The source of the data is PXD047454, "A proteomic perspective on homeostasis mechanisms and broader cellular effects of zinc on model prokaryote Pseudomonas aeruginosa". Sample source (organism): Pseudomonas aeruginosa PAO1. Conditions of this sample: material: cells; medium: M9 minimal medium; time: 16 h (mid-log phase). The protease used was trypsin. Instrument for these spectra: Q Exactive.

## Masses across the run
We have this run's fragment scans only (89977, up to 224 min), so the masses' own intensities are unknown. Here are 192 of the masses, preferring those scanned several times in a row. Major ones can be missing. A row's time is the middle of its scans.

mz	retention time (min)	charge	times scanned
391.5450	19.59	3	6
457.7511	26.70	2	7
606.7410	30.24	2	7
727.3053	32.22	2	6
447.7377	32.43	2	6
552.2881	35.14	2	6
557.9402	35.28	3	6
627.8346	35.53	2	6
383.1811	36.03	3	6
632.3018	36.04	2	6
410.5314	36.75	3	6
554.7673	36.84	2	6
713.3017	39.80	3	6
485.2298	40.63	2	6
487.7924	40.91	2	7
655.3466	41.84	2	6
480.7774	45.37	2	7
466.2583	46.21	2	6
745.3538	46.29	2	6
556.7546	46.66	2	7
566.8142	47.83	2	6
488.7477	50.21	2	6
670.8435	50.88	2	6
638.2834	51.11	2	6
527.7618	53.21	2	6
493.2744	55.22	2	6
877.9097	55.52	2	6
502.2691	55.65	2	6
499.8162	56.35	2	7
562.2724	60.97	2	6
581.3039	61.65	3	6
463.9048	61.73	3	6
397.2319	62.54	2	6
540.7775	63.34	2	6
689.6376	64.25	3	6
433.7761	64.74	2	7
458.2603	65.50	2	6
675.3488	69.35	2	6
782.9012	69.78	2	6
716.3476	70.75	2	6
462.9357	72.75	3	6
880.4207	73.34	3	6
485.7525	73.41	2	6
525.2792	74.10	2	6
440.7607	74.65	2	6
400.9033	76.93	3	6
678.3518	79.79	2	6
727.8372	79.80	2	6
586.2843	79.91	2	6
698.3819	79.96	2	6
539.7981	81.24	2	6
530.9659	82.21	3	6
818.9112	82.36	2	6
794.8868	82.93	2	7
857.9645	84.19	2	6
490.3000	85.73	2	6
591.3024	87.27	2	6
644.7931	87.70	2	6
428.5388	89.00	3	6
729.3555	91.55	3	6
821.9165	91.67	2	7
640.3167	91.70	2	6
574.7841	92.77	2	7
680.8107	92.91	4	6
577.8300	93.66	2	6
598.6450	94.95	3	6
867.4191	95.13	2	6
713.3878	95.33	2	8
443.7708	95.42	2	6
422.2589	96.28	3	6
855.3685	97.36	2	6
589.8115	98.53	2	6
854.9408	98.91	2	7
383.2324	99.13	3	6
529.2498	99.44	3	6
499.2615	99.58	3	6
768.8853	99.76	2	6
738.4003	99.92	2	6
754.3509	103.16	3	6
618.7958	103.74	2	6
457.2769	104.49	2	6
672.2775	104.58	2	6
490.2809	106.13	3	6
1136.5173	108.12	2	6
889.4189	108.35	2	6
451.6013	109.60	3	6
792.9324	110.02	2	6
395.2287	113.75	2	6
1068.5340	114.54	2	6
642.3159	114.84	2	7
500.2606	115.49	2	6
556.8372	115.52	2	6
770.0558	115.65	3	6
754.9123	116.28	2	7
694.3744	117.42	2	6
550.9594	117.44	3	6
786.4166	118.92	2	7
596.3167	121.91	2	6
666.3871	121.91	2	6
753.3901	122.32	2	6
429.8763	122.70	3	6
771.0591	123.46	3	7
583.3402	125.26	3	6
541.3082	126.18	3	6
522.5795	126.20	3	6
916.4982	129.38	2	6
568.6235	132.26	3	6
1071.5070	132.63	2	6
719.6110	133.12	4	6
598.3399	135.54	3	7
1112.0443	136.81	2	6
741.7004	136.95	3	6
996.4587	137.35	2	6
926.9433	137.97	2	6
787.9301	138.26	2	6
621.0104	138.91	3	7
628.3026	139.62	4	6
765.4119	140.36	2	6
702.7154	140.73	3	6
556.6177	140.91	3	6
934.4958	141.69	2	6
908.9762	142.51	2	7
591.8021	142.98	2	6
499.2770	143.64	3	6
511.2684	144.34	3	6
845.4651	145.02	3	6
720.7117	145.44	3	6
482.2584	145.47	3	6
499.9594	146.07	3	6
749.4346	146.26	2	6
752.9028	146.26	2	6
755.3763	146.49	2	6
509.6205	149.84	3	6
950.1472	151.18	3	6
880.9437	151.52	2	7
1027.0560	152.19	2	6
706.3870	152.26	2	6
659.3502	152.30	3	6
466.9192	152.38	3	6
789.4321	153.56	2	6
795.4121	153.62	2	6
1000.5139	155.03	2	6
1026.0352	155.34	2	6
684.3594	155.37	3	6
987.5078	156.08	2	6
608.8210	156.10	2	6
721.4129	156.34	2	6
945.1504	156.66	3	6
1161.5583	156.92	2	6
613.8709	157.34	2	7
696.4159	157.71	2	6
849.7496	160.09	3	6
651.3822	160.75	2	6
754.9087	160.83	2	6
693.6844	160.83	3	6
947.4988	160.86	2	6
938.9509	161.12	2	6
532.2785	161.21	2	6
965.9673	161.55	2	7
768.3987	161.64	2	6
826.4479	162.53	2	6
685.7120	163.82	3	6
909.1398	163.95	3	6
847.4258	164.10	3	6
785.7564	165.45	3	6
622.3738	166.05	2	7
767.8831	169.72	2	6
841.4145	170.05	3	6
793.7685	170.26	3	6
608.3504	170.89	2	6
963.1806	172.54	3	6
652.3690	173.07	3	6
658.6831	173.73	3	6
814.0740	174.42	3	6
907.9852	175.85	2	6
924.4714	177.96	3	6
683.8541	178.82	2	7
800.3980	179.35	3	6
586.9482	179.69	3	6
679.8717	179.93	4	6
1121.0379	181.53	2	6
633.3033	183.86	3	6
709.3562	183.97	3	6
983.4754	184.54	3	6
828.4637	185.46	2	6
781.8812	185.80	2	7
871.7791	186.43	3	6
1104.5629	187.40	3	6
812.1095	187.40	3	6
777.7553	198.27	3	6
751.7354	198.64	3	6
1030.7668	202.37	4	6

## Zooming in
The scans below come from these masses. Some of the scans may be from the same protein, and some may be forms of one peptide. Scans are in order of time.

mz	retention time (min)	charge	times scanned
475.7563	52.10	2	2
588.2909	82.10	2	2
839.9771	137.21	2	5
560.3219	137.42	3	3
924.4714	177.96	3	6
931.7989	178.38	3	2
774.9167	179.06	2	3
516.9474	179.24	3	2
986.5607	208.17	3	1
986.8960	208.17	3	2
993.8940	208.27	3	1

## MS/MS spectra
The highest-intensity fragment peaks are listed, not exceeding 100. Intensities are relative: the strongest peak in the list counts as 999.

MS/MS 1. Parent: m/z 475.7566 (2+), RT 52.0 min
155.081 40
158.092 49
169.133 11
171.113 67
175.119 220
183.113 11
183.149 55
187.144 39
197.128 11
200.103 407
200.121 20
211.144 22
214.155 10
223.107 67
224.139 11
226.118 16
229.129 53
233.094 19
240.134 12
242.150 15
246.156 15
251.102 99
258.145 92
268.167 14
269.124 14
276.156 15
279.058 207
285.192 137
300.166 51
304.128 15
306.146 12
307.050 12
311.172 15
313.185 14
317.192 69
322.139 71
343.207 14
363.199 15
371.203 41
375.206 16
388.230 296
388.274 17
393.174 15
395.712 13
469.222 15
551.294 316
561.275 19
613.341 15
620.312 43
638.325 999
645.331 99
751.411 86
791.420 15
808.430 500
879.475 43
Fragment matches: 175.119 is y(1) +R, 246.156 is y(2) +A, 317.192 is y(3) +A, 388.230 is y(4) +A, 551.294 is y(5) +Y, 638.325 is y(6) +S, 751.411 is y(7) +L, 808.430 is y(8) +G, 879.475 is y(9) +A, 200.103 is b(3) +AAG, 313.185 is b(4) +L, 158.092 is y(1)-NH3, 229.129 is y(2)-NH3, 300.166 is y(3)-NH3, 371.203 is y(4)-NH3, 620.312 is y(6)-H2O, 395.712 is y(8)-H2O 2+, 285.192 is a(4), 171.113 is internal-GL, 223.107 is internal-SY-CO, 233.094 is internal-SY-H2O, 240.134 is internal-GLS-H2O, 242.150 is internal-AGL, 251.102 is internal-SY, 258.145 is internal-GLS, 304.128 is internal-SYA-H2O, 306.146 is internal-YAA, 322.139 is internal-SYA, 393.174 is internal-SYAA
Putative peptide: AAGLSYAAAR [very strong, 99%]
Protein: Glycine--tRNA ligase beta subunit (glyS, Q9I7B8)

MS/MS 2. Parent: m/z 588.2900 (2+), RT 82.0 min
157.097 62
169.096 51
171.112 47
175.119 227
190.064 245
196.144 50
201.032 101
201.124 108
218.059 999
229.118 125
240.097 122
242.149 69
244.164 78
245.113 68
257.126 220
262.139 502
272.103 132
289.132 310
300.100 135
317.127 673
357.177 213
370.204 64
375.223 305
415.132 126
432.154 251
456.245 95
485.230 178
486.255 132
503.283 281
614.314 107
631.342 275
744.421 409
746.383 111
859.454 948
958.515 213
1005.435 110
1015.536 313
Fragment matches: 262.139 is y(2) +DK, 375.223 is y(3) +I, 503.283 is y(4) +Q, 631.342 is y(5) +Q, 744.421 is y(6) +L, 859.454 is y(7) +D, 958.515 is y(8) +V, 1015.536 is y(9) +G, 218.059 is b(2) +C(+57.02)G, 317.127 is b(3) +V, 432.154 is b(4) +D, 245.113 is y(2)-NH3, 486.255 is y(4)-NH3, 614.314 is y(5)-NH3, 190.064 is a(2), 289.132 is a(3), 157.097 is internal-GV, 201.124 is internal-DL-CO, 229.118 is internal-DL, 242.149 is internal-LQ, 257.126 is internal-QQ, 357.177 is internal-DLQ, 456.245 is internal-VDLQ
Putative peptide: C(+57.02)GVDLQQIDK [very strong, 99%]
Protein: Glycine--tRNA ligase beta subunit (glyS, Q9I7B8)

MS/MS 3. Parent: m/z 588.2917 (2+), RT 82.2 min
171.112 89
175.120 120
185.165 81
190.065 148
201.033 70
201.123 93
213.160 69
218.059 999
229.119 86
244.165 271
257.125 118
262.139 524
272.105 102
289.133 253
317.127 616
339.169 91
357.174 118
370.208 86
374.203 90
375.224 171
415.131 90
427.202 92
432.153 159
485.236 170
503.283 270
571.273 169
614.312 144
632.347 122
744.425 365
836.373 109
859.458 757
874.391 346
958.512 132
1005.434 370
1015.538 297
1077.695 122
Same precursor as scan 2 and at about the same time. The peaks in common include scan 2's b(4), y(2), y(3), y(4), y(6), y(7), y(8) and y(9).
Fragment matches: 262.139 is y(2) +DK, 375.224 is y(3) +I, 503.283 is y(4) +Q, 744.425 is y(6) +LQ, 859.458 is y(7) +D, 958.512 is y(8) +V, 1015.538 is y(9) +G, 218.059 is b(2) +C(+57.02)G, 317.127 is b(3) +V, 432.153 is b(4) +D, 614.312 is y(5)-NH3, 190.065 is a(2), 289.133 is a(3), 201.123 is internal-DL-CO, 229.119 is internal-DL, 257.125 is internal-QQ, 357.174 is internal-DLQ, 370.208 is internal-LQQ, 485.236 is internal-DLQQ
Putative peptide: C(+57.02)GVDLQQIDK [very strong, 99%]
Protein: Glycine--tRNA ligase beta subunit (glyS, Q9I7B8)

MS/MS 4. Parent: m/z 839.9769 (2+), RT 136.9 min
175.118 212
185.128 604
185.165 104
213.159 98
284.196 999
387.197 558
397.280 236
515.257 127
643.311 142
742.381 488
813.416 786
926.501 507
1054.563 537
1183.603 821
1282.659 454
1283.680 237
Fragment matches: 175.118 is y(1) +R, 387.197 is y(3) +PD, 515.257 is y(4) +Q, 643.311 is y(5) +Q, 742.381 is y(6) +V, 813.416 is y(7) +A, 926.501 is y(8) +L, 1054.563 is y(9) +Q, 1183.603 is y(10) +E, 1282.659 is y(11) +V, 185.128 is b(2) +LA, 284.196 is b(3) +V, 397.280 is b(4) +L, 185.165 is internal-VL-CO, 213.159 is internal-VL
Putative peptide: LAVLVEQLAVQQPDR [very strong, 99%]
Protein: Glycine--tRNA ligase beta subunit (glyS, Q9I7B8)

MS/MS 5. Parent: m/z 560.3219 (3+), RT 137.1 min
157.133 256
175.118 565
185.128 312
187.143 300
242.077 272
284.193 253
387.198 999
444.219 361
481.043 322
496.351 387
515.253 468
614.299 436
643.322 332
Same neutral mass as scan 4, at another charge and at about the same time. The peaks in common include that scan's b(2), b(3), y(1), y(3), y(4) and y(5).
Fragment matches: 175.118 is y(1) +R, 387.198 is y(3) +PD, 515.253 is y(4) +Q, 643.322 is y(5) +Q, 185.128 is b(2) +LA, 284.193 is b(3) +V, 496.351 is b(5) +LV, 157.133 is a(2)
Putative peptide: LAVLVEQLAVQQPDR [very strong, 99%]
Protein: Glycine--tRNA ligase beta subunit (glyS, Q9I7B8)

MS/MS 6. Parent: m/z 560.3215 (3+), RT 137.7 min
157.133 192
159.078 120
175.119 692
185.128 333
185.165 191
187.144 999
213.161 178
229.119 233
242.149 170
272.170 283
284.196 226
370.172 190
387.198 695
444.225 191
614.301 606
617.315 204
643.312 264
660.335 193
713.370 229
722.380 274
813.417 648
The same precursor as scan 5. Shared peaks include scan 5's b(2), b(3), y(1), y(3) and y(5).
Fragment matches: 175.119 is y(1) +R, 387.198 is y(3) +PD, 643.312 is y(5) +QQ, 813.417 is y(7) +AV, 185.128 is b(2) +LA, 284.196 is b(3) +V, 370.172 is y(3)-NH3, 157.133 is a(2), 185.165 is internal-VL-CO, 213.161 is internal-VL, 229.119 is internal-VE, 242.149 is internal-QL
Putative peptide: LAVLVEQLAVQQPDR [strong, 90%]
Protein: Glycine--tRNA ligase beta subunit (glyS, Q9I7B8)

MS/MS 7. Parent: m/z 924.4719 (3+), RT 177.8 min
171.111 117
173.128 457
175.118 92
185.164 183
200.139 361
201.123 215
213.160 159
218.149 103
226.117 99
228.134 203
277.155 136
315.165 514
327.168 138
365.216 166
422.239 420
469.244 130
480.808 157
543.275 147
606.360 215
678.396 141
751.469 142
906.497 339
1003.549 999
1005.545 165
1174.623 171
Fragment matches: 218.149 is y(2) +AK, 365.216 is y(3) +F, 422.239 is y(4) +G, 606.360 is y(6) +AL, 906.497 is y(9) +TQA, 1003.549 is y(10) +P, 1174.623 is y(12) +GN, 201.123 is b(2) +TV, 315.165 is b(3) +N, 543.275 is b(5) +LD, 200.139 is y(2)-H2O, 173.128 is a(2), 171.111 is internal-LG, 228.134 is internal-NL, 327.168 is internal-PTQ
Putative peptide: TVNLDGPPLQAAFDASGNPTQAALGFAK [strong, 90%]
Protein: Glycine--tRNA ligase beta subunit (glyS, Q9I7B8)

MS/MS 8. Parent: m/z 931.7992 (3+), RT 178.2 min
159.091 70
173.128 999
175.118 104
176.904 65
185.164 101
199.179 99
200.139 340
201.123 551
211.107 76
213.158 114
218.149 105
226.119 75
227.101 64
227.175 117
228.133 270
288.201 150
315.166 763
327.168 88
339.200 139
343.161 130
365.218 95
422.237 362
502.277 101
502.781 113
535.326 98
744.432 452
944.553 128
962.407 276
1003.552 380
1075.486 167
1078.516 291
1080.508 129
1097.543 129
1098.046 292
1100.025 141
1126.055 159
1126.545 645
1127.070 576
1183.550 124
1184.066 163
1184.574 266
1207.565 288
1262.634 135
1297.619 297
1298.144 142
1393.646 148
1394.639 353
Fragment matches: 218.149 is y(2) +AK, 365.218 is y(3) +F, 422.237 is y(4) +G, 535.326 is y(5) +L, 339.200 is y(7) 2+ +AA, 1003.552 is y(10) +PTQ, 502.277 is y(10) 2+, 1097.543 is y(22) 2+, 1126.055 is y(23) 2+ +G, 1183.550 is y(24) 2+ +D, 201.123 is b(2) +TV, 315.166 is b(3) +N, 200.139 is y(2)-H2O, 173.128 is a(2), 343.161 is internal-NLD, 502.781 is y(10) 2+ iso1, 1098.046 is y(22) 2+ iso1
Putative peptide: TVNLDGPPLQAAFDASGNPTQAALGFAK, carrying a sodium ion in place of a proton (+21.982 Da) at an undetermined site [weak, 40%]; something else [weak, 60%]
Protein: Glycine--tRNA ligase beta subunit (glyS, Q9I7B8), if the peptide is right

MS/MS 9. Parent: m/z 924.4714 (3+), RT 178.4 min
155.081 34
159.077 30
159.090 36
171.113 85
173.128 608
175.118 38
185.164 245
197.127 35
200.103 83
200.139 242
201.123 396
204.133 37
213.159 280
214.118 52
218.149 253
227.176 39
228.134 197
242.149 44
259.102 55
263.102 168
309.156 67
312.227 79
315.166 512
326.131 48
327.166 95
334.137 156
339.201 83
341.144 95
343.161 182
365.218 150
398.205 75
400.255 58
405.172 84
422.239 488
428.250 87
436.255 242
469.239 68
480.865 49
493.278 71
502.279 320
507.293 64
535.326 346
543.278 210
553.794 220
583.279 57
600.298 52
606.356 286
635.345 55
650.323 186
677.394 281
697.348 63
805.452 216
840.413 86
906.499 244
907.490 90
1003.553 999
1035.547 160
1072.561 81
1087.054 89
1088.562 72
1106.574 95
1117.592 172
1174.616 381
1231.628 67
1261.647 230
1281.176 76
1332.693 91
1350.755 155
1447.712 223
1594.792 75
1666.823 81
The same precursor as scan 7. The peaks in common include that scan's b(5), y(2), y(3), y(4), y(6), y(9), y(10) and y(12).
Fragment matches: 218.149 is y(2) +AK, 365.218 is y(3) +F, 422.239 is y(4) +G, 535.326 is y(5) +L, 606.356 is y(6) +A, 677.394 is y(7) +A, 339.201 is y(7) 2+, 805.452 is y(8) +Q, 906.499 is y(9) +T, 1003.553 is y(10) +P, 502.279 is y(10) 2+, 1117.592 is y(11) +N, 1174.616 is y(12) +G, 1261.647 is y(13) +S, 1332.693 is y(14) +A, 1447.712 is y(15) +D, 1594.792 is y(16) +F, 201.123 is b(2) +TV, 315.166 is b(3) +N, 428.250 is b(4) +L, 543.278 is b(5) +D, 600.298 is b(6) +G, 697.348 is b(7) +P, 907.490 is b(9) +PL, 1035.547 is b(10) +Q, 1106.574 is b(11) +A, 200.139 is y(2)-H2O, 493.278 is y(10)-H2O 2+, 583.279 is b(6)-NH3, 1088.562 is b(11)-H2O, 173.128 is a(2), 400.255 is a(4), 155.081 is internal-GP, 159.077 is internal-AS, 171.113 is internal-LG, 200.103 is internal-QA, 214.118 is internal-VN, 228.134 is internal-NL, 242.149 is internal-LQ, 259.102 is internal-SGN, 263.102 is internal-FD, 309.156 is internal-PTQ-H2O, 327.166 is internal-PTQ, 334.137 is internal-AFD, 343.161 is internal-NLD, 398.205 is internal-PTQA, 436.255 is internal-PPLQ, 469.239 is internal-PTQAA, 507.293 is internal-PPLQA
Putative peptide: TVNLDGPPLQAAFDASGNPTQAALGFAK [very strong, 99%]
Protein: Glycine--tRNA ligase beta subunit (glyS, Q9I7B8)

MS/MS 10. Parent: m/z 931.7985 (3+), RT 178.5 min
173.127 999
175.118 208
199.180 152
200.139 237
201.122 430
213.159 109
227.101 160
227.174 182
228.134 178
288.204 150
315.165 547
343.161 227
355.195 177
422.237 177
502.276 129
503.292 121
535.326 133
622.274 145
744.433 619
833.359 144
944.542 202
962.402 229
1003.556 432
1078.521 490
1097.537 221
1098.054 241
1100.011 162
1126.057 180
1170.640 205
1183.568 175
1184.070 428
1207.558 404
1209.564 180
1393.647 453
Fragment matches: 422.237 is y(4), 535.326 is y(5) +L, 1003.556 is y(10), 502.276 is y(10) 2+, 1097.537 is y(22) 2+, 1126.057 is y(23) 2+ +G, 1183.568 is y(24) 2+ +D, 201.122 is b(2) +TV, 315.165 is b(3) +N, 200.139 is y(2)-H2O, 173.127 is a(2), 343.161 is internal-NLD, 1184.070 is y(24) 2+ iso1
Putative peptide: TVNLDGPPLQAAFDASGNPTQAALGFAK and a sodium ion in place of a proton (+21.982 Da), position not fixed by the fragments [weak, 40%]; something else [weak, 60%]
Protein: Glycine--tRNA ligase beta subunit (glyS, Q9I7B8), if the peptide is right

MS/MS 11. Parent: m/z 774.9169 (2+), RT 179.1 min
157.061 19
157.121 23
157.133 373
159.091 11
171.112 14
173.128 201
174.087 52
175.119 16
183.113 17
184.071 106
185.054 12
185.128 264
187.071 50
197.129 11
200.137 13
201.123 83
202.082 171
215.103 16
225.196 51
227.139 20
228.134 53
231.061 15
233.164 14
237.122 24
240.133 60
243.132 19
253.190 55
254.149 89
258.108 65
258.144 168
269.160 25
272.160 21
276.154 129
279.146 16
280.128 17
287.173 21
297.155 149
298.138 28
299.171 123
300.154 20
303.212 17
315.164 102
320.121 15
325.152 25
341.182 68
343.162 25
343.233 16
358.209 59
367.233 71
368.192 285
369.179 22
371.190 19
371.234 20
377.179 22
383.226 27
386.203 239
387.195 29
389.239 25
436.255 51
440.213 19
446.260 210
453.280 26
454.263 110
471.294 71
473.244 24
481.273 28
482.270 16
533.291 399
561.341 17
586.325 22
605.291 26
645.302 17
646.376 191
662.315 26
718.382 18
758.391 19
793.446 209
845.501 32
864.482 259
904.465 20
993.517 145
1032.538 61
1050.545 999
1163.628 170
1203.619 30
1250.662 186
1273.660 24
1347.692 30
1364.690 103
Fragment matches: 276.154 is y(2) +EK, 389.239 is y(3) +I, 446.260 is y(4) +G, 533.291 is y(5) +S, 646.376 is y(6) +L, 793.446 is y(7) +F, 864.482 is y(8) +A, 993.517 is y(9) +E, 1050.545 is y(10) +G, 1163.628 is y(11) +L, 1250.662 is y(12) +S, 185.128 is b(2) +AL, 299.171 is b(3) +N, 386.203 is b(4) +S, 258.144 is y(2)-H2O, 1032.538 is y(10)-H2O, 368.192 is b(4)-H2O, 369.179 is b(4)-NH3, 481.273 is b(5)-H2O, 157.133 is a(2), 358.209 is a(4), 171.112 is internal-LG, 173.128 is internal-SL-CO, 174.087 is internal-NS-CO, 183.113 is internal-SL-H2O, 184.071 is internal-NS-H2O, 187.071 is internal-GE, 200.137 is internal-LN-CO, 201.123 is internal-SL, 202.082 is internal-NS, 228.134 is internal-LN, 243.132 is internal-IE, 258.108 is internal-GEA, 297.155 is internal-LNS-H2O, 300.154 is internal-LGE, 315.164 is internal-LNS, 371.190 is internal-LGEA
Putative peptide: ALNSLGEAFLSGIEK [very strong, 99%]
Protein: Glycine--tRNA ligase beta subunit (glyS, Q9I7B8)

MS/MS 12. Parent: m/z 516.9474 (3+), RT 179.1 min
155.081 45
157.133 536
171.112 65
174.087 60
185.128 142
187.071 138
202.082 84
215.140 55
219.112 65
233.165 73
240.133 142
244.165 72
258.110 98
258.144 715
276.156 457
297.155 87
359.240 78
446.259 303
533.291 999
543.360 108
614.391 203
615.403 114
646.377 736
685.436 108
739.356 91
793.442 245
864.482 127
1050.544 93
Same neutral mass as scan 11, at another charge and at about the same time. Recurring here: that scan's b(2), y(2), y(4), y(5), y(6), y(7), y(8) and y(10).
Fragment matches: 276.156 is y(2) +EK, 446.259 is y(4) +GI, 533.291 is y(5) +S, 646.377 is y(6) +L, 793.442 is y(7) +F, 864.482 is y(8) +A, 1050.544 is y(10) +GE, 185.128 is b(2) +AL, 258.144 is y(2)-H2O, 739.356 is b(8)-NH3, 157.133 is a(2), 171.112 is internal-LG, 174.087 is internal-NS-CO, 187.071 is internal-GE, 202.082 is internal-NS, 219.112 is internal-AF, 258.110 is internal-GEA
Putative peptide: ALNSLGEAFLSGIEK [very strong, 99%]
Protein: Glycine--tRNA ligase beta subunit (glyS, Q9I7B8)

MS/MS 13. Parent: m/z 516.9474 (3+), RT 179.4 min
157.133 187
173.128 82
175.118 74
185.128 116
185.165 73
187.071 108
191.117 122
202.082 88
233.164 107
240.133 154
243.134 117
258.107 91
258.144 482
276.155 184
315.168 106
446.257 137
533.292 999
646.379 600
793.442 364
Same precursor as scan 12 and at about the same time. Shared peaks include scan 12's b(2), y(2), y(4), y(5), y(6) and y(7).
Fragment matches: 276.155 is y(2) +EK, 446.257 is y(4) +GI, 533.292 is y(5) +S, 646.379 is y(6) +L, 793.442 is y(7) +F, 185.128 is b(2) +AL, 258.144 is y(2)-H2O, 157.133 is a(2), 187.071 is internal-GE, 202.082 is internal-NS, 243.134 is internal-IE, 258.107 is internal-GEA, 315.168 is internal-LNS
Putative peptide: ALNSLGEAFLSGIEK [strong, 90%]
Protein: Glycine--tRNA ligase beta subunit (glyS, Q9I7B8)

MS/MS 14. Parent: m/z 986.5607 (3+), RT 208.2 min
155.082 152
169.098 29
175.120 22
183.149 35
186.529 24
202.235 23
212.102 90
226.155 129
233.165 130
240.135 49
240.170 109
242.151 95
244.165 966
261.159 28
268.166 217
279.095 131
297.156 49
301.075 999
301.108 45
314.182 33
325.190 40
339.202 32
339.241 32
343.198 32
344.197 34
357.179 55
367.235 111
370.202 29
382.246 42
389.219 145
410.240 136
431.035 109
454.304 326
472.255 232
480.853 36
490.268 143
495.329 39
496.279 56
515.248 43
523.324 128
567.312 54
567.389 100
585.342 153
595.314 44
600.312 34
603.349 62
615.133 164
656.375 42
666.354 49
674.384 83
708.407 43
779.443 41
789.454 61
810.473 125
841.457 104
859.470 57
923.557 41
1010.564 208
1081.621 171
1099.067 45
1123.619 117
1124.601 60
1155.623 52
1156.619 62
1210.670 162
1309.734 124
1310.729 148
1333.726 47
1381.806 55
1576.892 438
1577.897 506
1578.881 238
Fragment matches: 244.165 is y(2) +PK, 454.304 is y(4) +PI, 567.389 is y(5) +L, 810.473 is y(7) +NE, 923.557 is y(8) +L, 1081.621 is y(10) +AS, 1210.670 is y(11) +E, 1309.734 is y(12) +V, 1576.892 is y(15) +PGI, 261.159 is b(2) +FI, 389.219 is b(3) +Q, 490.268 is b(4) +T, 603.349 is b(5) +I, 674.384 is b(6) +A, 859.470 is b(8) +GQ, 1155.623 is b(12), 1381.806 is b(14) +LL, 226.155 is y(2)-H2O, 339.241 is y(3)-H2O, 472.255 is b(4)-H2O, 585.342 is b(5)-H2O, 656.375 is b(6)-H2O, 841.457 is b(8)-H2O, 233.165 is a(2), 155.082 is internal-PG, 169.098 is internal-PA, 240.135 is internal-PAA, 242.151 is internal-IQ, 268.166 is internal-LPG, 297.156 is internal-QPA, 325.190 is internal-IQT-H2O, 343.198 is internal-IQT, 357.179 is internal-LNE, 367.235 is internal-PGIV, 410.240 is internal-PAAGL, 496.279 is internal-PGIVE, 523.324 is internal-PAAGLL, 567.312 is internal-PGIVEA, 1156.619 is b(12) iso1, 1310.729 is y(12) iso1, 1577.897 is y(15) iso1
Putative peptide: FIQTIAGQPAAGLLPGIVEASLNELPIPK [very strong, 99%]
Protein: Glycine--tRNA ligase beta subunit (glyS, Q9I7B8)

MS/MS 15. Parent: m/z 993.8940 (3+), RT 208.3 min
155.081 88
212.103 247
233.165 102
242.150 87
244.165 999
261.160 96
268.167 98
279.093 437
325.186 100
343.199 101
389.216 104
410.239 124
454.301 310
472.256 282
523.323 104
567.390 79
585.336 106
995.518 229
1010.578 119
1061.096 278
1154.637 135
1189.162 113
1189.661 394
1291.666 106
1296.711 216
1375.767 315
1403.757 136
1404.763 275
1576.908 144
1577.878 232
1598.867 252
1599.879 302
Fragment matches: 244.165 is y(2) +PK, 454.301 is y(4) +PI, 567.390 is y(5) +L, 1010.578 is y(9), 1598.867 is y(15), 1061.096 is y(21) 2+, 1189.162 is y(24) 2+ +AGQ, 261.160 is b(2) +FI, 389.216 is b(3) +Q, 472.256 is b(4)-H2O, 585.336 is b(5)-H2O, 233.165 is a(2), 155.081 is internal-PG, 242.150 is internal-IQ, 268.167 is internal-LPG, 325.186 is internal-IQT-H2O, 343.199 is internal-IQT, 410.239 is internal-PAAGL, 523.323 is internal-PAAGLL, 1599.879 is y(15) iso1
Putative peptide: FIQTIAGQPAAGLLPGIVEASLNELPIPK with a sodium ion in place of a proton (+21.982 Da) (unlocalised) [weak, 40%]; something else [weak, 60%]
Protein: Glycine--tRNA ligase beta subunit (glyS, Q9I7B8), if the peptide is right

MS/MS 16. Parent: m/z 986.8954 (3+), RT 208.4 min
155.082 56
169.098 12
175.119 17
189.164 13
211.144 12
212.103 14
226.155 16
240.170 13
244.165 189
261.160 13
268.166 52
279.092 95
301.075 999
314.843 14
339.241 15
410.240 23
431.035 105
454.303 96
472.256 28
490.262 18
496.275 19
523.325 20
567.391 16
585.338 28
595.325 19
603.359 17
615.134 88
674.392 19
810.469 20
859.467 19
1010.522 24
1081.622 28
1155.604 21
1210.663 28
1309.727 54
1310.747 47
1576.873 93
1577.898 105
Fragment matches: 244.165 is y(2) +PK, 454.303 is y(4) +PI, 567.391 is y(5) +L, 810.469 is y(7) +NE, 1081.622 is y(10) +ASL, 1210.663 is y(11) +E, 1309.727 is y(12) +V, 1576.873 is y(15) +PGI, 261.160 is b(2) +FI, 490.262 is b(4) +QT, 603.359 is b(5) +I, 674.392 is b(6) +A, 859.467 is b(8) +GQ, 1155.604 is b(12), 226.155 is y(2)-H2O, 339.241 is y(3)-H2O, 472.256 is b(4)-H2O, 585.338 is b(5)-H2O, 1010.522 is b(10)-NH3, 268.166 is internal-LPG, 410.240 is internal-PAAGL, 496.275 is internal-PGIVE, 523.325 is internal-PAAGLL
Putative peptide: FIQTIAGQPAAGLLPGIVEASLNELPIPK via the M+1 peak [very strong, 99%]
Protein: Glycine--tRNA ligase beta subunit (glyS, Q9I7B8)

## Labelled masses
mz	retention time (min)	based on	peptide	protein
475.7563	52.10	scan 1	AAGLSYAAAR	glyS
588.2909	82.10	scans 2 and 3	C(+57.02)GVDLQQIDK	glyS
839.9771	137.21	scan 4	LAVLVEQLAVQQPDR	glyS
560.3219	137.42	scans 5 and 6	LAVLVEQLAVQQPDR	glyS
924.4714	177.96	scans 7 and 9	TVNLDGPPLQAAFDASGNPTQAALGFAK	glyS
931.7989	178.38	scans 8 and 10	TVNLDGPPLQAAFDASGNPTQAALGFAK, carrying a sodium ion in place of a proton (+21.982 Da) at an undetermined site (only a guess)	glyS, if the peptide is right
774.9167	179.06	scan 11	ALNSLGEAFLSGIEK	glyS
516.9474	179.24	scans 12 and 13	ALNSLGEAFLSGIEK	glyS
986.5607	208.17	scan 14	FIQTIAGQPAAGLLPGIVEASLNELPIPK	glyS
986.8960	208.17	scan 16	FIQTIAGQPAAGLLPGIVEASLNELPIPK via the M+1 peak	glyS
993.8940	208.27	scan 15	FIQTIAGQPAAGLLPGIVEASLNELPIPK with a sodium ion in place of a proton (+21.982 Da) (unlocalised) (only a guess)	glyS, if the peptide is right

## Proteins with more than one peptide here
- Scans 1, 2, 3, 4, 5, 6, 7, 9, 11, 12, 13, 14 and 16: 6 peptides of Glycine--tRNA ligase beta subunit (glyS, Q9I7B8). These scans cover residues 19-33, 37-46, 54-96, 98-107 and 114-142 of its 684 residues. Scans 8, 10 and 15 may belong here too.